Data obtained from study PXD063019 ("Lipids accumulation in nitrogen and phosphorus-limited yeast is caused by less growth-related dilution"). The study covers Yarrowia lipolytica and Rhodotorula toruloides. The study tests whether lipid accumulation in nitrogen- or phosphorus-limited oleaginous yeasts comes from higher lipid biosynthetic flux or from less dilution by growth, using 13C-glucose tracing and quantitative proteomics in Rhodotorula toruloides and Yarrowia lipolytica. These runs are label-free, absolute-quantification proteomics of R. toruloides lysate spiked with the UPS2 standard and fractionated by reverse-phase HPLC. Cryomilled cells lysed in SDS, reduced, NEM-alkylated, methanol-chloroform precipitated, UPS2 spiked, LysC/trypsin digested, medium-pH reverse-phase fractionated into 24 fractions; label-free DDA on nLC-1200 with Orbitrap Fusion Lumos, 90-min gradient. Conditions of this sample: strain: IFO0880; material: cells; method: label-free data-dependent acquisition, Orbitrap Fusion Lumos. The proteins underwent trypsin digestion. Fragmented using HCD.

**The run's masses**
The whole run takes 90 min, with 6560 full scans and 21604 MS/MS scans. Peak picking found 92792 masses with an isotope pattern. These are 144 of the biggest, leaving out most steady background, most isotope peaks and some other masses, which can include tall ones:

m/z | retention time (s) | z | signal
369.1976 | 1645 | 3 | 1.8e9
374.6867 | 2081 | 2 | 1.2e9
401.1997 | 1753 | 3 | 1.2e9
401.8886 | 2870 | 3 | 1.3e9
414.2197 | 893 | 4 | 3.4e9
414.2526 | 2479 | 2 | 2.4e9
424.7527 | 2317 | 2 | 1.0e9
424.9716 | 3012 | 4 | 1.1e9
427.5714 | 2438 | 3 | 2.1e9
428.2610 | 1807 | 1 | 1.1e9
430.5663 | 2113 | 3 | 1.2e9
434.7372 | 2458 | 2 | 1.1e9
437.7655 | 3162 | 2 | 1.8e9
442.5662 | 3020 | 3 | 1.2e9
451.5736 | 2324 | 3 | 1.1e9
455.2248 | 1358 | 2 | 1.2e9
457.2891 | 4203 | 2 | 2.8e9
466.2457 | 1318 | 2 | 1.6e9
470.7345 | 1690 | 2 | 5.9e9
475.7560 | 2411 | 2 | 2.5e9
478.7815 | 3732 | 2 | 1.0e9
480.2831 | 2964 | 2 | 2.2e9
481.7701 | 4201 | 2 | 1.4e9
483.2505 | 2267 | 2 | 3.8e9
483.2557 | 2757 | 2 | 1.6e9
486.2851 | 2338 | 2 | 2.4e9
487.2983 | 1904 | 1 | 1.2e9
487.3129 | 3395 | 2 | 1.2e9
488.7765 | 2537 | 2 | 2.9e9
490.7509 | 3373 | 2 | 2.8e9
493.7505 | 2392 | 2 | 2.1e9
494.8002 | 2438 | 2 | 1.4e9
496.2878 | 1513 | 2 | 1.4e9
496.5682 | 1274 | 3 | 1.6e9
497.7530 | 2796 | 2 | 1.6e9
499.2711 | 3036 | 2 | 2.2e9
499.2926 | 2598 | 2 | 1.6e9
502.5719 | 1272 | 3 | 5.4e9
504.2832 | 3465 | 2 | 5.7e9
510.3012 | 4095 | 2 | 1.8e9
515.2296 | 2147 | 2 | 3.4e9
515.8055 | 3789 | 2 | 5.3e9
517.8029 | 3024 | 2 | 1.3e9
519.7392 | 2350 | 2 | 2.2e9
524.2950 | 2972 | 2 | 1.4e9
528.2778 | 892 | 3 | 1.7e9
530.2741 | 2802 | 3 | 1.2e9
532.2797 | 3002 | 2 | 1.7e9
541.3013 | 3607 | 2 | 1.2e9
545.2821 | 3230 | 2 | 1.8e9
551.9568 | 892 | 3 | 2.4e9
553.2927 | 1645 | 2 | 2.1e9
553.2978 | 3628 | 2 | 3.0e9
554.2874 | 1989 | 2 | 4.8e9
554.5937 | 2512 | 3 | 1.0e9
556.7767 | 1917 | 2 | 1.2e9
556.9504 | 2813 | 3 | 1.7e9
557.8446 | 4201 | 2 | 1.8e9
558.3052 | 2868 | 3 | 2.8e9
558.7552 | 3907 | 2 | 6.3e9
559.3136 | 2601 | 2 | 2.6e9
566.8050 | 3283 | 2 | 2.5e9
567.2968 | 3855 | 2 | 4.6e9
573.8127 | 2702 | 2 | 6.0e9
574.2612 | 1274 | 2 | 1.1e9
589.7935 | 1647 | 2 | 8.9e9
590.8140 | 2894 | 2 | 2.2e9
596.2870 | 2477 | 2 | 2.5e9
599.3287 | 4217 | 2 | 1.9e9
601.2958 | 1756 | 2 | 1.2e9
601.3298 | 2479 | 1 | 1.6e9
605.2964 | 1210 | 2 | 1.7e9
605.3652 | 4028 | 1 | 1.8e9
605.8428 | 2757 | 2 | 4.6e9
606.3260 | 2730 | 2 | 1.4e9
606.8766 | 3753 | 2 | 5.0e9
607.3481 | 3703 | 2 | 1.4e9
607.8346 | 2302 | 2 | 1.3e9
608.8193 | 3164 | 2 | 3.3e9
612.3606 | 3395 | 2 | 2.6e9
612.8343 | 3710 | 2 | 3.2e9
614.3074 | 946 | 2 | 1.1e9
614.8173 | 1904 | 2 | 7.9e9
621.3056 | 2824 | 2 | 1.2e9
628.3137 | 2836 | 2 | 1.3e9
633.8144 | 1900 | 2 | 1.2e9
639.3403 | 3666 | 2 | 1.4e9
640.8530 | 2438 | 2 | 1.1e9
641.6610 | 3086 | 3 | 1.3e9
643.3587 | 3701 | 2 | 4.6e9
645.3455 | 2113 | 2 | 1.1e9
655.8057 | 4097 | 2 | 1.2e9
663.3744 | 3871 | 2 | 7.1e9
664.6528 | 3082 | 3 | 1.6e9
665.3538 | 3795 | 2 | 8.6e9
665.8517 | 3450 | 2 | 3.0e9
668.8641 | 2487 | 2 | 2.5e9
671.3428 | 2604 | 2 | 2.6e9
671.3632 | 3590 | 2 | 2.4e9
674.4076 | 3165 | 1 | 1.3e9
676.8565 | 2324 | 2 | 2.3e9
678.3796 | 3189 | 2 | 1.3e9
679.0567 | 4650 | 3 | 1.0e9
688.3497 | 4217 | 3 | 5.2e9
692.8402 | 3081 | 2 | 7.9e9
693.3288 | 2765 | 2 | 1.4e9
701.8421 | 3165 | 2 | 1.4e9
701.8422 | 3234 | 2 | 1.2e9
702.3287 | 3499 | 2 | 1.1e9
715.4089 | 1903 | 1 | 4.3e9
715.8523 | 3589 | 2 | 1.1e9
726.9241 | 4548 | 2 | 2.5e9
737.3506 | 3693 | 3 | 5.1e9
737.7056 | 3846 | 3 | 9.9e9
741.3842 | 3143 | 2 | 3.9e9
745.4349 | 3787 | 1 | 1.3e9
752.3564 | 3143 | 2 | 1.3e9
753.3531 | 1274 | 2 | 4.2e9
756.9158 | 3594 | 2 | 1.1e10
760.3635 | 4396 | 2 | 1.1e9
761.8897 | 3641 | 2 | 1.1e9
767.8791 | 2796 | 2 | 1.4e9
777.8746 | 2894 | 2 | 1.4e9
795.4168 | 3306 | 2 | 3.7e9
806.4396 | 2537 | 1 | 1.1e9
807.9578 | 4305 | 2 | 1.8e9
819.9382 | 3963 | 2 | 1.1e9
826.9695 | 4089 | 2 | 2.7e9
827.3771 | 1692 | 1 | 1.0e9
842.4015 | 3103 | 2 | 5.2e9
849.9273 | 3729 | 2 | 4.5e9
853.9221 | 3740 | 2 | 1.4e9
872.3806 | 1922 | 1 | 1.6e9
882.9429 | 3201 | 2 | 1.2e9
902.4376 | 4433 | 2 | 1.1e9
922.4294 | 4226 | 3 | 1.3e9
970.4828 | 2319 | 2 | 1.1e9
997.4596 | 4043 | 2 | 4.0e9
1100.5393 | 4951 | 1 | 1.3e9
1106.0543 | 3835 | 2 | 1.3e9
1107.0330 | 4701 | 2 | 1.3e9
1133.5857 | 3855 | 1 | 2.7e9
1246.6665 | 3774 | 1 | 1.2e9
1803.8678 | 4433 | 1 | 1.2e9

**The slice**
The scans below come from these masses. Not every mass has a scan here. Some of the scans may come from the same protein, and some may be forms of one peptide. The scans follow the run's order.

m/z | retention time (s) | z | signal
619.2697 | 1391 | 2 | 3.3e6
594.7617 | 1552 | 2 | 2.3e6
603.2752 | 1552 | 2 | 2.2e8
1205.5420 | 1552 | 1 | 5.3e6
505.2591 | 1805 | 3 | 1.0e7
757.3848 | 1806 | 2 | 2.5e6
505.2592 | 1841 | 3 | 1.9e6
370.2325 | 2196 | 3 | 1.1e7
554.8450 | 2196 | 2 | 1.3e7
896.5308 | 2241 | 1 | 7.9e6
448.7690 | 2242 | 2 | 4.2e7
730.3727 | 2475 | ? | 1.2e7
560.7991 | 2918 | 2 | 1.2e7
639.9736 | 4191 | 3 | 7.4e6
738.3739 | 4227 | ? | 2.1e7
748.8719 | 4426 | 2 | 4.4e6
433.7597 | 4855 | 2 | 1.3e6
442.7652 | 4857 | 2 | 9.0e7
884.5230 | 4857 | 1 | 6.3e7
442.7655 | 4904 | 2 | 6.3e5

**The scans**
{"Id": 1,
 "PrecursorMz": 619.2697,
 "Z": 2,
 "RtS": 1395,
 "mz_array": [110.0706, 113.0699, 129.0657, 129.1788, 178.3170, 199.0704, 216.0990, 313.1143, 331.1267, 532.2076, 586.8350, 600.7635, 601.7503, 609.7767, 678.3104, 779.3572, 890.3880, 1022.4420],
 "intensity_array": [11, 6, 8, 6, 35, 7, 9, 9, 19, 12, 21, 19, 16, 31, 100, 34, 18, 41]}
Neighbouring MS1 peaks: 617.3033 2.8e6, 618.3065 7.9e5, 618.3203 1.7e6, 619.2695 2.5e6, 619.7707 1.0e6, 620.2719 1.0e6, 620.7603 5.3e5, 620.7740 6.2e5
Call: TNDQTPSEW(diox)K (0.35)
From: H/ACA ribonucleoprotein complex subunit CBF5 (FGENESH: predicted gene_7.403, A0A0K3CHP3), if the peptide is right
Explained peaks: 199.0704 b2-NH3+, 216.0990 b2+, 313.1143 b3-H2O+, 331.1267 b3+, 532.2076 internal PSEW(diox), 678.3104 y5+, 779.3572 y6+, 890.3880 y7-NH3+, 1022.4420 y8+

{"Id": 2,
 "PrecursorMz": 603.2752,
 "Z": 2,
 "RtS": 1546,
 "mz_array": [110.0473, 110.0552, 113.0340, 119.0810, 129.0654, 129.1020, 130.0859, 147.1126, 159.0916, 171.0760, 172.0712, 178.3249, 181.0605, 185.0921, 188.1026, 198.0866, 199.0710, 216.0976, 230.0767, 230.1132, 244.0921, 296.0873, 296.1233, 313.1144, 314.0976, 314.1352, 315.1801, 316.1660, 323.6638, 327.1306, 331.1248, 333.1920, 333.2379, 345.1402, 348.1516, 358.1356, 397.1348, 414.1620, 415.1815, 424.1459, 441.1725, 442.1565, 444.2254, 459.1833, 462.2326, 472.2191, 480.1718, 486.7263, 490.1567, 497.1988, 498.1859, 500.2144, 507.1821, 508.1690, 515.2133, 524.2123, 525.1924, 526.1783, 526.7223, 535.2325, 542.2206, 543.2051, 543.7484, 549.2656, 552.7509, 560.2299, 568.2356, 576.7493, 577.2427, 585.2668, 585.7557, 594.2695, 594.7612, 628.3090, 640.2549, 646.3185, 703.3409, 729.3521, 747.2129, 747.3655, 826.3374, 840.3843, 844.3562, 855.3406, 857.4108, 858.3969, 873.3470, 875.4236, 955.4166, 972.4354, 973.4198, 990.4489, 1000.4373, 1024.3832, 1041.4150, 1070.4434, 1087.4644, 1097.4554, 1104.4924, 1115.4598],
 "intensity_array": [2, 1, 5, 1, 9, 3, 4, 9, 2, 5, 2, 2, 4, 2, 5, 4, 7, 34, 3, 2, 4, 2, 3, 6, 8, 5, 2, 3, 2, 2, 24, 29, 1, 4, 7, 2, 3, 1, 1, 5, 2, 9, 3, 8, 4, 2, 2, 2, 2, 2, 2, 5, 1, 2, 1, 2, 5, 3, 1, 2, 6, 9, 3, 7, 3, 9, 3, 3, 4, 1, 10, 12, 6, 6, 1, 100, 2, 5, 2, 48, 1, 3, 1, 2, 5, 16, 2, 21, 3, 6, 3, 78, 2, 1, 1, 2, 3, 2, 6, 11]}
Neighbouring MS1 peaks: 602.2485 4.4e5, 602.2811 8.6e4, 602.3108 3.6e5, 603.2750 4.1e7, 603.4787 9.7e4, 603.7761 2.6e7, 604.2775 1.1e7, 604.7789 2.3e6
Call: TNDQTPSEWK (0.99)
From: H/ACA ribonucleoprotein complex subunit CBF5 (FGENESH: predicted gene_7.403, A0A0K3CHP3)
Explained peaks: 129.1020 y1-H2O+, 130.0859 y1-NH3+, 147.1126 y1+, 159.0916 Imm-W, 185.0921 internal PS, 188.1026 a2+, 198.0866 b2-H2O+, 199.0710 b2-NH3+, 216.0976 b2+, 230.0767 internal ND, 230.1132 internal QT, 244.0921 internal DQ, 296.1233 internal PSE-H2O, 313.1144 b3-H2O+, 314.0976 b3-NH3+, 314.1352 internal PSE, 315.1801 y2-H2O+, 316.1660 y2-NH3+, 323.6638 y5++, 327.1306 internal DQT-H2O, 331.1248 b3+, 333.1920 y2+, 345.1402 internal DQT, 358.1356 internal NDQ, 415.1815 internal TPSE, 441.1725 b4-H2O+, 442.1565 b4-NH3+, 444.2254 y3-H2O+, 459.1833 b4+, 462.2326 y3+, 486.7263 y8-H2O++, 500.2144 internal PSEW, 542.2206 b5-H2O+, 543.2051 b5-NH3+, 543.7484 y9-H2O++, 549.2656 y4+, 552.7509 y9++, 560.2299 b5+, 594.2695 parent-H2O++, 594.7612 parent-NH3++, 628.3090 y5-H2O+, 640.2549 b6-NH3+, 646.3185 y5+, 729.3521 y6-H2O+, 747.3655 y6+, 855.3406 b8-H2O+, 857.4108 y7-H2O+, 858.3969 y7-NH3+, 875.4236 y7+, 972.4354 y8-H2O+, 973.4198 y8-NH3+, 990.4489 y8+, 1087.4644 y9-NH3+, 1104.4924 y9+

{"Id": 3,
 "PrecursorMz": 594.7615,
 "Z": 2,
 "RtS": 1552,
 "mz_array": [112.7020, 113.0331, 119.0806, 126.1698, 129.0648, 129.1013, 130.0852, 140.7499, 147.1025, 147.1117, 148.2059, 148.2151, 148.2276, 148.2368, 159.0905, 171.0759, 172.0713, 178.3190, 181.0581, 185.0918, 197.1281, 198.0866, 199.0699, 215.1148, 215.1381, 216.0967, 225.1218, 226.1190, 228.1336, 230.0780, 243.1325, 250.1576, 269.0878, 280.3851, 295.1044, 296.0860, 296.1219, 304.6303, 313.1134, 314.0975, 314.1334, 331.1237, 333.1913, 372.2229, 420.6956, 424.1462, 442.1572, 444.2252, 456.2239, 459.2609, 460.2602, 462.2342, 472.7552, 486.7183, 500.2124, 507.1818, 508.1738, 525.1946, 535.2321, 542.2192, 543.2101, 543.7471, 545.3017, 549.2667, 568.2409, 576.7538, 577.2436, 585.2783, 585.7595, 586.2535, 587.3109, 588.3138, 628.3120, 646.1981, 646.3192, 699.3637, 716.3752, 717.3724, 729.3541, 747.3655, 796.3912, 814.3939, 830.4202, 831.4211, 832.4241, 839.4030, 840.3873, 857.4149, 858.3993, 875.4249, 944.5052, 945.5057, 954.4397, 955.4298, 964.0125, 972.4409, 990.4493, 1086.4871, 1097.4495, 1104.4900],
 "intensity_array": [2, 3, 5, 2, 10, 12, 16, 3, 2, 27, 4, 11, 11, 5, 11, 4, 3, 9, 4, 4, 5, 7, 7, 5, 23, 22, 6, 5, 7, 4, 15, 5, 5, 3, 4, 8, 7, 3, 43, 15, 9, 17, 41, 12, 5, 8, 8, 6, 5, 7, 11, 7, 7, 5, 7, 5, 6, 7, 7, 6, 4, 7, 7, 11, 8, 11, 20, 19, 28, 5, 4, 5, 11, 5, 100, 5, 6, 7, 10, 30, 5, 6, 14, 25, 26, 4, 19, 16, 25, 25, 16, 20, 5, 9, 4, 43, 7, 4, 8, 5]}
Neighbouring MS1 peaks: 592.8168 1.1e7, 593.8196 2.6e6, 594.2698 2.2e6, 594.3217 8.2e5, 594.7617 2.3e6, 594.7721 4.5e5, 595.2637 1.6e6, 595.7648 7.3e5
Against scan 2, the neutral mass is about 17.03 Da lighter. The peaks in common include that scan's y1+, y2+, y3+, y4+, y5+, y6+, y7+ and y8+. Moved by the same mass: that scan's b2+ to 199.0699, b3+ to 314.0975, b4+ to 442.1572.
Call: TN(-nh3)DQTPSEWK (0.55); alternatively TNDQ(-nh3)TPSEWK (0.10)
From: H/ACA ribonucleoprotein complex subunit CBF5 (FGENESH: predicted gene_7.403, A0A0K3CHP3), if the peptide is right
Explained peaks for the leading candidate: 129.1013 y1-H2O+, 130.0852 y1-NH3+, 147.1117 y1+, 159.0905 Imm-W, 171.0759 a2+, 181.0581 b2-H2O+, 185.0918 internal PS, 199.0699 b2+, 296.0860 b3-H2O+, 296.1219 internal PSE-H2O, 314.0975 b3+, 314.1334 internal PSE, 333.1913 y2+, 424.1462 b4-H2O+, 442.1572 b4+, 444.2252 y3-H2O+, 462.2342 y3+, 500.2124 internal PSEW, 525.1946 b5-H2O+, 535.2321 y9-H2O++, 549.2667 y4+, 585.7595 parent-H2O++, 586.2535 parent-NH3++, 628.3120 y5-H2O+, 646.3192 y5+, 729.3541 y6-H2O+, 747.3655 y6+, 857.4149 y7-H2O+, 858.3993 y7-NH3+, 875.4249 y7+, 972.4409 y8-H2O+, 990.4493 y8+

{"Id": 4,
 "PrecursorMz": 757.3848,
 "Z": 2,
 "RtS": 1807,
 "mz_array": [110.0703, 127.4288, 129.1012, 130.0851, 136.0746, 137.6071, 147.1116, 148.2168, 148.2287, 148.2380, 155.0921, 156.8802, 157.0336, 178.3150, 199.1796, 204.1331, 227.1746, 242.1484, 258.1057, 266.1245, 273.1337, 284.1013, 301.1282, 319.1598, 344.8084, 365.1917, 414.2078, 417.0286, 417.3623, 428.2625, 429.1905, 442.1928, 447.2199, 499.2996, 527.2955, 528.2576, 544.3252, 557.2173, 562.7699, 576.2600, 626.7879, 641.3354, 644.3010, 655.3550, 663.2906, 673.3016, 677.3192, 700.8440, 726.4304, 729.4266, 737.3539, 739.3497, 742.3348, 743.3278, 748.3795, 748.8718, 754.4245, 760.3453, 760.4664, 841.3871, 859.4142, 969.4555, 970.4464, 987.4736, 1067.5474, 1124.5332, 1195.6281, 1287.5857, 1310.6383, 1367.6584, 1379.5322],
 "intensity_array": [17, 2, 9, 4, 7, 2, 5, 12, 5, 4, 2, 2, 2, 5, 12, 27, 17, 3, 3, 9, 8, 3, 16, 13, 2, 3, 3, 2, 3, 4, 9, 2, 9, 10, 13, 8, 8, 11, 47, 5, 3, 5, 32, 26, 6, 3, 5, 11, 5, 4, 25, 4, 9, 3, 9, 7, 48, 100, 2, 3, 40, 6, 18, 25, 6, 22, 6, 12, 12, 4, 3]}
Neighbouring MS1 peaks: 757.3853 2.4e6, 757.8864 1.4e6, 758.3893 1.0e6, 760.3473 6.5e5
Call: LLYHQVPSEQDGK (0.99)
From: 1,3-beta-glucan synthase (AAT19DRAFT_15984, A0A2T0A5D3)
Explained peaks: 110.0703 Imm-H, 129.1012 y1-H2O+, 130.0851 y1-NH3+, 136.0746 Imm-Y, 147.1116 y1+, 199.1796 a2+, 204.1331 y2+, 227.1746 b2+, 258.1057 internal EQ, 266.1245 internal HQ, 273.1337 internal YH-CO, 301.1282 internal YH, 319.1598 y3+, 365.1917 internal HQV, 429.1905 internal YHQ, 442.1928 internal PSEQ, 447.2199 y4+, 499.2996 a4+, 527.2955 b4+, 528.2576 internal YHQV, 557.2173 internal PSEQD, 562.7699 y10++, 576.2600 y5+, 644.3010 y11++, 655.3550 b5+, 663.2906 y6+, 700.8440 y12++, 726.4304 a6+, 742.3348 y7-H2O+, 743.3278 y7-NH3+, 748.3795 parent-H2O++, 748.8718 parent-NH3++, 754.4245 b6+, 760.3453 y7+, 859.4142 y8+, 969.4555 y9-H2O+, 970.4464 y9-NH3+, 987.4736 y9+, 1067.5474 b9+, 1124.5332 y10+, 1287.5857 y11+, 1310.6383 b11+, 1367.6584 b12+

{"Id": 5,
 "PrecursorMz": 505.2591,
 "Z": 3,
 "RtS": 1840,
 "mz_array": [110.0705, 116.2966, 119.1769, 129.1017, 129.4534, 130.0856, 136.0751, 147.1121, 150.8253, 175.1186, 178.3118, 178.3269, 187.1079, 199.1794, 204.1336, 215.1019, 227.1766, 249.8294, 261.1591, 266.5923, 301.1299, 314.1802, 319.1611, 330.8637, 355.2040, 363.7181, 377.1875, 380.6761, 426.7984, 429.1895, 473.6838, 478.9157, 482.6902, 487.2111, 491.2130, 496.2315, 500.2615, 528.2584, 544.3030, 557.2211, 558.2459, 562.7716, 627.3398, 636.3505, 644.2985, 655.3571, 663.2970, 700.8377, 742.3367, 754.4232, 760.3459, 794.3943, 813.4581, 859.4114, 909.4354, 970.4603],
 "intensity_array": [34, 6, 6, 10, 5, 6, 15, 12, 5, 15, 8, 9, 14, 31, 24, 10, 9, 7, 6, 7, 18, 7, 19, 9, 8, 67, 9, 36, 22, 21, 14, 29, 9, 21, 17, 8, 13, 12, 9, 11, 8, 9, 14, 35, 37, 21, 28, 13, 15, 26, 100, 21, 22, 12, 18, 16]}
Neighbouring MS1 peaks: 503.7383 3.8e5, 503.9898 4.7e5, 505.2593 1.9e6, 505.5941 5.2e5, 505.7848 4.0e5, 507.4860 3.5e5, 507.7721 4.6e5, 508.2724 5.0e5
The same neutral mass as scan 4, at another charge. Shared peaks include that scan's y2+, y3+, y6+, y7+, y8+, y10++, y11++ and y12++.
Call: LLYHQVPSEQDGK (0.99)
From: 1,3-beta-glucan synthase (AAT19DRAFT_15984, A0A2T0A5D3)
Explained peaks: 110.0705 Imm-H, 129.1017 y1-H2O+, 130.0856 y1-NH3+, 136.0751 Imm-Y, 147.1121 y1+, 187.1079 y2-NH3+, 199.1794 a2+, 204.1336 y2+, 227.1766 b2+, 301.1299 internal YH, 319.1611 y3+, 380.6761 y7++, 429.1895 internal YHQ, 528.2584 internal YHQV, 557.2211 internal PSEQD, 558.2459 y5-H2O+, 562.7716 y10++, 644.2985 y11++, 655.3571 b5+, 663.2970 y6+, 700.8377 y12++, 742.3367 y7-H2O+, 754.4232 b6+, 760.3459 y7+, 859.4114 y8+, 970.4603 y9-NH3+

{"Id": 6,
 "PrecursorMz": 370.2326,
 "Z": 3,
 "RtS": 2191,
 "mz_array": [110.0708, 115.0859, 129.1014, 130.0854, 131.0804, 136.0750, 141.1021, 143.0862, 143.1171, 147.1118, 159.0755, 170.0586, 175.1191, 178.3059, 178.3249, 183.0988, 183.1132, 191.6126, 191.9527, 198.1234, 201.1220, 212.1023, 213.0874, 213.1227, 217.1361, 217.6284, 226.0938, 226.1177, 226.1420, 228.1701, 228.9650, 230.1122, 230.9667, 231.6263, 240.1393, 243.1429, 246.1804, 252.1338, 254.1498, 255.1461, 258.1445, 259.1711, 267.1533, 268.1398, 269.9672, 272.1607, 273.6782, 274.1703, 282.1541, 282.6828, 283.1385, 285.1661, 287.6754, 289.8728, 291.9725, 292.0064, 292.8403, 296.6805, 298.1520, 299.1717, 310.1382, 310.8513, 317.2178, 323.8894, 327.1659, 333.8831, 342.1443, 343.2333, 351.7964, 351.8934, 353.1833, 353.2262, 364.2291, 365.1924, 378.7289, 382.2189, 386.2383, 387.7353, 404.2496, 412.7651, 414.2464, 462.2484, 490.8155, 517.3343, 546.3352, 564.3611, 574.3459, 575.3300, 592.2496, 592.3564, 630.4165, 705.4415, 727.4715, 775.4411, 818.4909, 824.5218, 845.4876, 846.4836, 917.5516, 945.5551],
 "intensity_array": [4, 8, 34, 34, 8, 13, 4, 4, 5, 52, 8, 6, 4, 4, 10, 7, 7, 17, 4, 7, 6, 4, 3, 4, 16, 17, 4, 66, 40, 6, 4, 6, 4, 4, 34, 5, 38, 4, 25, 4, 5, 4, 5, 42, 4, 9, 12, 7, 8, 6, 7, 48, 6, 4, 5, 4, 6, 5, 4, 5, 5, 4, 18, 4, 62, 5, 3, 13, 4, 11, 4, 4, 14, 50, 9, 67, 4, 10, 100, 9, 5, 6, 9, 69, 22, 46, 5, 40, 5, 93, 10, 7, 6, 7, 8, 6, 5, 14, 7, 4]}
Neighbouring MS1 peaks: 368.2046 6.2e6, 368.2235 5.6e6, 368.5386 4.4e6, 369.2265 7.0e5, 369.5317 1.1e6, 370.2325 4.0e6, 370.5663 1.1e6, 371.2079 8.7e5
Call: QRPPLISAVK (0.99)
From: H/ACA ribonucleoprotein complex subunit CBF5 (FGENESH: predicted gene_7.403, A0A0K3CHP3)
Explained peaks: 129.1014 y1-H2O+, 130.0854 y1-NH3+, 131.0804 internal SA-CO, 143.0862 b2++, 147.1118 y1+, 159.0755 internal SA, 183.0988 b3-NH3++, 183.1132 internal IS-H2O, 191.6126 b3++, 201.1220 internal IS, 228.1701 y2-H2O+, 231.6263 b4-NH3++, 240.1393 b4++, 246.1804 y2+, 254.1498 internal ISA-H2O, 258.1445 internal SAV, 259.1711 y5++, 267.1533 b2-H2O+, 268.1398 b2-NH3+, 272.1607 internal ISA, 285.1661 b2+, 287.6754 b5-H2O++, 296.6805 b5++, 317.2178 y3+, 353.2262 b6++, 364.2291 parent-H2O+++, 365.1924 b3-NH3+, 382.2189 b3+, 386.2383 y4-H2O+, 387.7353 b7-H2O++, 404.2496 y4+, 412.7651 y8++, 462.2484 b4-NH3+, 490.8155 y9++, 517.3343 y5+, 564.3611 a5+, 574.3459 b5-H2O+, 575.3300 b5-NH3+, 592.3564 b5+, 630.4165 y6+, 705.4415 b6+, 727.4715 y7+, 775.4411 b7-NH3+, 824.5218 y8+, 846.4836 b8-NH3+, 945.5551 b9-NH3+

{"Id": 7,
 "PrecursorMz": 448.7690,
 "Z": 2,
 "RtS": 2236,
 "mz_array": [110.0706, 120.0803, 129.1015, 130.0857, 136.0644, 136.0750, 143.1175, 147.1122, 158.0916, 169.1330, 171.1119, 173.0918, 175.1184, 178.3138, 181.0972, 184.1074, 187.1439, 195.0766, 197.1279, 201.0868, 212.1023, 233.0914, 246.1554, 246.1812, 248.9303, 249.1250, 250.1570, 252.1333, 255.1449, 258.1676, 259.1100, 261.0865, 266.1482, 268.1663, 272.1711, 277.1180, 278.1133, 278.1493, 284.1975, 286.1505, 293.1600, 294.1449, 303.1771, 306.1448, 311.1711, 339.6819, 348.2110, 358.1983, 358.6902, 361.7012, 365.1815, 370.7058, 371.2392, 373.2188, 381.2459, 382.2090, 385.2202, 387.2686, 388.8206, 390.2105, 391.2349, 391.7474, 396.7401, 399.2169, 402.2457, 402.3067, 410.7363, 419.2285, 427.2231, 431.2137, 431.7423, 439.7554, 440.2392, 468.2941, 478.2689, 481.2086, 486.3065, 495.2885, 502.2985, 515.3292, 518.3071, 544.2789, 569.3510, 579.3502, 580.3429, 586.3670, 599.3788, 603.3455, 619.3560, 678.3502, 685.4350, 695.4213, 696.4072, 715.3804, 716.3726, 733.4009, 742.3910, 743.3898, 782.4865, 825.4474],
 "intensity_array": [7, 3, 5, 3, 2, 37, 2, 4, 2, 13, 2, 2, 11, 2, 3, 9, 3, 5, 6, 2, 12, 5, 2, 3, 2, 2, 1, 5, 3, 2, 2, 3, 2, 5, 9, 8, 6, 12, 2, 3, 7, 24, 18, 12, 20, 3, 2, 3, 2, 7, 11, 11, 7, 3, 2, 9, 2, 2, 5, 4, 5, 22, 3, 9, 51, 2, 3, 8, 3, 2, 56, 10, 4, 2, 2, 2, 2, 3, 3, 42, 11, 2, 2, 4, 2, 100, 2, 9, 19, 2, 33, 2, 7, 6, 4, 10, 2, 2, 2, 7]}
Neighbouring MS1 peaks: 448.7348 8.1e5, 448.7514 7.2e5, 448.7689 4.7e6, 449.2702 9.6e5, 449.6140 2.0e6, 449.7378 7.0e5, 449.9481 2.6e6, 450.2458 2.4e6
Call: NPVAIVGAR (0.99)
From: 1,3-beta-glucan synthase (AAT19DRAFT_15984, A0A2T0A5D3)
Explained peaks: 143.1175 internal VA-CO, 158.0916 y1-NH3+, 169.1330 internal PV-CO, 171.1119 internal VA, 175.1184 y1+, 184.1074 a2+, 195.0766 b2-NH3+, 197.1279 internal PV, 212.1023 b2+, 246.1554 y2+, 258.1676 y5++, 268.1663 internal PVA, 284.1975 internal VAI, 286.1505 y3-NH3+, 293.1600 b3-H2O+, 294.1449 b3-NH3+, 303.1771 y3+, 311.1711 b3+, 365.1815 b4-NH3+, 381.2459 internal PVAI, 382.2090 b4+, 385.2202 y4-NH3+, 391.7474 y8++, 402.2457 y4+, 478.2689 b5-NH3+, 495.2885 b5+, 515.3292 y5+, 586.3670 y6+, 685.4350 y7+, 782.4865 y8+
Probably co-isolated: YNTFVPR (2+, m/z 448.73): 272.1711 y2+, 278.1133 b2+, 371.2392 y3+, 518.3071 y4+, 619.3560 y5+, 733.4009 y6+

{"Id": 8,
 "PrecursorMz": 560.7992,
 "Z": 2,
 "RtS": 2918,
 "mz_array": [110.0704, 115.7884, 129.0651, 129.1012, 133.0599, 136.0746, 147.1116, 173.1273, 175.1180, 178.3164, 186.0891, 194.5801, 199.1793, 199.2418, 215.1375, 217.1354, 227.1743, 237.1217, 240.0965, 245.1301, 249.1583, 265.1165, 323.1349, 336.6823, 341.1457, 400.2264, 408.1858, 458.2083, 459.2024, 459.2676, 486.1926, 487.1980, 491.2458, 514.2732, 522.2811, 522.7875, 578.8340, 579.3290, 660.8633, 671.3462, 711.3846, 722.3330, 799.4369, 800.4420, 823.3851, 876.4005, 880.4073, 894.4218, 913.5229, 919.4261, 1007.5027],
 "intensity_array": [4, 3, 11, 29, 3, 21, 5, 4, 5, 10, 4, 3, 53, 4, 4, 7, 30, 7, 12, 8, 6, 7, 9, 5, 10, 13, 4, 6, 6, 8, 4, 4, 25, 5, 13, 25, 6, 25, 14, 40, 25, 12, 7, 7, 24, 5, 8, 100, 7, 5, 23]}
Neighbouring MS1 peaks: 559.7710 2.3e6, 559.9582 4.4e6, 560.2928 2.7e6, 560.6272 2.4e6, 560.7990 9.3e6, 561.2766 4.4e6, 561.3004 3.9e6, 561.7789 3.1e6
Call: ILATSDMEIK (0.99)
From: 1,3-beta-glucan synthase (AAT19DRAFT_15984, A0A2T0A5D3)
Explained peaks: 129.1012 y1-H2O+, 147.1116 y1+, 199.1793 a2+, 227.1743 b2+, 722.3330 y6+, 823.3851 y7+, 876.4005 y8-H2O+, 894.4218 y8+, 1007.5027 y9+

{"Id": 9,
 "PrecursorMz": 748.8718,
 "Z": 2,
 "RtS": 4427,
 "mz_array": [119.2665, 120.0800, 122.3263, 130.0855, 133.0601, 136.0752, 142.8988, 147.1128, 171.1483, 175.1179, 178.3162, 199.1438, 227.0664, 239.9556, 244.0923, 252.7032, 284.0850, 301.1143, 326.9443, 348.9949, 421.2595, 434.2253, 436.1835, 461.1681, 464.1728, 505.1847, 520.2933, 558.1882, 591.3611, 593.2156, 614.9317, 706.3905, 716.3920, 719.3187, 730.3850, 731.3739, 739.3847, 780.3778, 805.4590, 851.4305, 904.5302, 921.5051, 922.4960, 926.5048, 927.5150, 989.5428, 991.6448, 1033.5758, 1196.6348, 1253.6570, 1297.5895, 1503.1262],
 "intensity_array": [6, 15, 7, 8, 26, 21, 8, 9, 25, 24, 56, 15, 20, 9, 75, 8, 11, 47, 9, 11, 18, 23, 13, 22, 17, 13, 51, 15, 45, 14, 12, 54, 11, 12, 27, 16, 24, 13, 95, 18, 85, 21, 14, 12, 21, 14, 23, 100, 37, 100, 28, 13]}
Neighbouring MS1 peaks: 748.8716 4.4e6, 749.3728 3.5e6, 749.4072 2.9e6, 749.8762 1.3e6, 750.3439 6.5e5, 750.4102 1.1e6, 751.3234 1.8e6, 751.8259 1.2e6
Call: DQGYEVVDGIFVR (0.99)
From: 1,3-beta-glucan synthase (AAT19DRAFT_15984, A0A2T0A5D3)
Explained peaks: 120.0800 Imm-F, 136.0752 Imm-Y, 171.1483 internal VV-CO, 175.1179 y1+, 199.1438 internal VV, 227.0664 b2-NH3+, 244.0923 b2+, 284.0850 b3-NH3+, 301.1143 b3+, 421.2595 y3+, 436.1835 a4+, 464.1728 b4+, 591.3611 y5+, 593.2156 b5+, 706.3905 y6+, 805.4590 y7+, 904.5302 y8+, 1033.5758 y9+, 1196.6348 y10+, 1253.6570 y11+

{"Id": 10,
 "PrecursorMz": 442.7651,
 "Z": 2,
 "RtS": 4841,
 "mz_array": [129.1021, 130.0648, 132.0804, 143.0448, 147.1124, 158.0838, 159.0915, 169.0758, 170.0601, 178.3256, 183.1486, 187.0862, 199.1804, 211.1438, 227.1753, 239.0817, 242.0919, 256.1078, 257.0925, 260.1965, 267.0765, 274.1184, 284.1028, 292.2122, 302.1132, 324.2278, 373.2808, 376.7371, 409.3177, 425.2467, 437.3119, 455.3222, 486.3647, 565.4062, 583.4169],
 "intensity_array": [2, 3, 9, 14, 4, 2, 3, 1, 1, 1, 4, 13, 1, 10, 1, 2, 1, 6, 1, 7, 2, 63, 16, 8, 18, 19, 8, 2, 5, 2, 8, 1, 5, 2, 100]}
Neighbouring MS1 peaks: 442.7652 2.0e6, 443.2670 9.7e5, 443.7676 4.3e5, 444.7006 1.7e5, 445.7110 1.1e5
Call: DWPLLLK (0.99)
From: H/ACA ribonucleoprotein complex subunit CBF5 (FGENESH: predicted gene_7.403, A0A0K3CHP3)
Explained peaks: 129.1021 y1-H2O+, 147.1124 y1+, 159.0915 Imm-W, 183.1486 internal PL-CO, 199.1804 internal LL-CO, 211.1438 internal PL, 227.1753 internal LL, 260.1965 y2+, 274.1184 a2+, 284.1028 b2-H2O+, 292.2122 y5++, 302.1132 b2+, 324.2278 internal PLL, 373.2808 y3+, 376.7371 y6-NH3++, 437.3119 internal PLLL, 486.3647 y4+, 583.4169 y5+

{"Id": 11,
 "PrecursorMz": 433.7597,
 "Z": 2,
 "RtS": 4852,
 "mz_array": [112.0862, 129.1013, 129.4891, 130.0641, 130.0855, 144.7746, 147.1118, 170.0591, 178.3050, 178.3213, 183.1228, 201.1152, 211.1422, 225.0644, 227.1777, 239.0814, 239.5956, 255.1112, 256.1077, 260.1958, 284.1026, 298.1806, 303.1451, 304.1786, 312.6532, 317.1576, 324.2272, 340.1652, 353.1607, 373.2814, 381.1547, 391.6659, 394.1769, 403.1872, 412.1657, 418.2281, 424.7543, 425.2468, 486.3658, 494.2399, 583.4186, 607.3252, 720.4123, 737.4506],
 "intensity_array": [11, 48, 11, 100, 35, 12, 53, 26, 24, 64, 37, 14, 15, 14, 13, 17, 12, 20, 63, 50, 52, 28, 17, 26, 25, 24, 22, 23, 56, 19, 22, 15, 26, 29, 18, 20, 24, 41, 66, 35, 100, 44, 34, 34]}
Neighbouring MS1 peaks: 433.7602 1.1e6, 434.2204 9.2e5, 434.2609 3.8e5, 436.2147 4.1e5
Compared with scan 10, this peptide measures about 18.01 Da lighter. The peaks in common include that scan's y1+, y2+, y3+, y4+ and y5+. Moved by the same mass: that scan's b2+ to 284.1026.
Call: D(-h2o)WPLLLK (0.90)
From: H/ACA ribonucleoprotein complex subunit CBF5 (FGENESH: predicted gene_7.403, A0A0K3CHP3)
Explained peaks: 129.1013 y1-H2O+, 130.0855 y1-NH3+, 147.1118 y1+, 211.1422 internal PL, 227.1777 internal LL, 256.1077 a2+, 260.1958 y2+, 284.1026 b2+, 324.2272 internal PLL, 353.1607 a3+, 373.2814 y3+, 381.1547 b3+, 424.7543 parent-H2O++, 425.2468 parent-NH3++, 486.3658 y4+, 494.2399 b4+, 583.4186 y5+, 607.3252 b5+, 720.4123 b6+

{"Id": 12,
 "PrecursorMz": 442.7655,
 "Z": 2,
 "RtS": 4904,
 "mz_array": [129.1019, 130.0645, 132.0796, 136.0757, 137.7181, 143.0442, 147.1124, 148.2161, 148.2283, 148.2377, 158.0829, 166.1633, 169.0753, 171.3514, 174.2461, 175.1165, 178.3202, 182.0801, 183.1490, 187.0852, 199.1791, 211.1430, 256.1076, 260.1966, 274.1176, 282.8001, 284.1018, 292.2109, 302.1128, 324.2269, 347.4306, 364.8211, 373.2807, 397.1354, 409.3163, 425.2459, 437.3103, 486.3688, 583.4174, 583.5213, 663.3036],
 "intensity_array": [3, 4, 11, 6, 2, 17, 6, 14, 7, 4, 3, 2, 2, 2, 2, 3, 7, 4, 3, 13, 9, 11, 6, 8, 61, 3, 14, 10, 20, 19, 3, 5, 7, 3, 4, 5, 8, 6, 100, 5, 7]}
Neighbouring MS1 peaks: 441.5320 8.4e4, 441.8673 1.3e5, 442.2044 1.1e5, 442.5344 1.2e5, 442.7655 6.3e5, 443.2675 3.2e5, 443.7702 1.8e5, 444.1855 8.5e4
Same precursor as scan 10. Shared peaks include scan 10's b2+, y1+, y2+, y3+, y4+, y5+ and y5++.
Call: DWPLLLK (0.95)
From: H/ACA ribonucleoprotein complex subunit CBF5 (FGENESH: predicted gene_7.403, A0A0K3CHP3)
Explained peaks: 129.1019 y1-H2O+, 147.1124 y1+, 183.1490 internal PL-CO, 211.1430 internal PL, 260.1966 y2+, 274.1176 a2+, 284.1018 b2-H2O+, 292.2109 y5++, 302.1128 b2+, 324.2269 internal PLL, 373.2807 y3+, 437.3103 internal PLLL, 486.3688 y4+, 583.4174 y5+

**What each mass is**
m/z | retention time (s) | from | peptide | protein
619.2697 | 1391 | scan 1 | TNDQTPSEW(diox)K (only a guess) | H/ACA ribonucleoprotein complex subunit CBF5 (A0A0K3CHP3), if the peptide is right
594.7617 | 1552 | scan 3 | TN(-nh3)DQTPSEWK (uncertain) | H/ACA ribonucleoprotein complex subunit CBF5 (A0A0K3CHP3), if the peptide is right
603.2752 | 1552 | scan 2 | TNDQTPSEWK | H/ACA ribonucleoprotein complex subunit CBF5 (A0A0K3CHP3)
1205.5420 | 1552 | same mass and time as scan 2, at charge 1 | TNDQTPSEWK | H/ACA ribonucleoprotein complex subunit CBF5 (A0A0K3CHP3)
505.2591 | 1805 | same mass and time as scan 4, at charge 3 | LLYHQVPSEQDGK | 1,3-beta-glucan synthase (A0A2T0A5D3)
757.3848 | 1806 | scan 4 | LLYHQVPSEQDGK | 1,3-beta-glucan synthase (A0A2T0A5D3)
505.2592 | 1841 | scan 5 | LLYHQVPSEQDGK | 1,3-beta-glucan synthase (A0A2T0A5D3)
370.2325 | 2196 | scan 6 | QRPPLISAVK | H/ACA ribonucleoprotein complex subunit CBF5 (A0A0K3CHP3)
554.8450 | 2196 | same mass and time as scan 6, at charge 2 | QRPPLISAVK | H/ACA ribonucleoprotein complex subunit CBF5 (A0A0K3CHP3)
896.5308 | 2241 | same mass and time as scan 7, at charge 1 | NPVAIVGAR | 1,3-beta-glucan synthase (A0A2T0A5D3)
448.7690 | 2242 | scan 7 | NPVAIVGAR | 1,3-beta-glucan synthase (A0A2T0A5D3)
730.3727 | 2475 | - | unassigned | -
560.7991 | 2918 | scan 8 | ILATSDMEIK | 1,3-beta-glucan synthase (A0A2T0A5D3)
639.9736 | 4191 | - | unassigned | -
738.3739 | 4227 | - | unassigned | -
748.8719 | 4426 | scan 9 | DQGYEVVDGIFVR | 1,3-beta-glucan synthase (A0A2T0A5D3)
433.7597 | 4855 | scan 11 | D(-h2o)WPLLLK | H/ACA ribonucleoprotein complex subunit CBF5 (A0A0K3CHP3)
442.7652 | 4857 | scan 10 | DWPLLLK | H/ACA ribonucleoprotein complex subunit CBF5 (A0A0K3CHP3)
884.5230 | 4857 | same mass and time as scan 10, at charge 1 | DWPLLLK | H/ACA ribonucleoprotein complex subunit CBF5 (A0A0K3CHP3)
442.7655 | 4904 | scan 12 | DWPLLLK | H/ACA ribonucleoprotein complex subunit CBF5 (A0A0K3CHP3)

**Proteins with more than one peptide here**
- Scans 2, 6, 10, 11 and 12: 3 peptides of H/ACA ribonucleoprotein complex subunit CBF5 (FGENESH: predicted gene_7.403, A0A0K3CHP3). These scans cover residues 25-31, 156-165 and 378-387 of its 490 residues. Scans 1 and 3 may belong here too.
- Scans 4, 5, 7, 8 and 9: 4 peptides of 1,3-beta-glucan synthase (AAT19DRAFT_15984, A0A2T0A5D3). These scans cover residues 324-336, 684-693, 725-737 and 1085-1093 of its 1763 residues.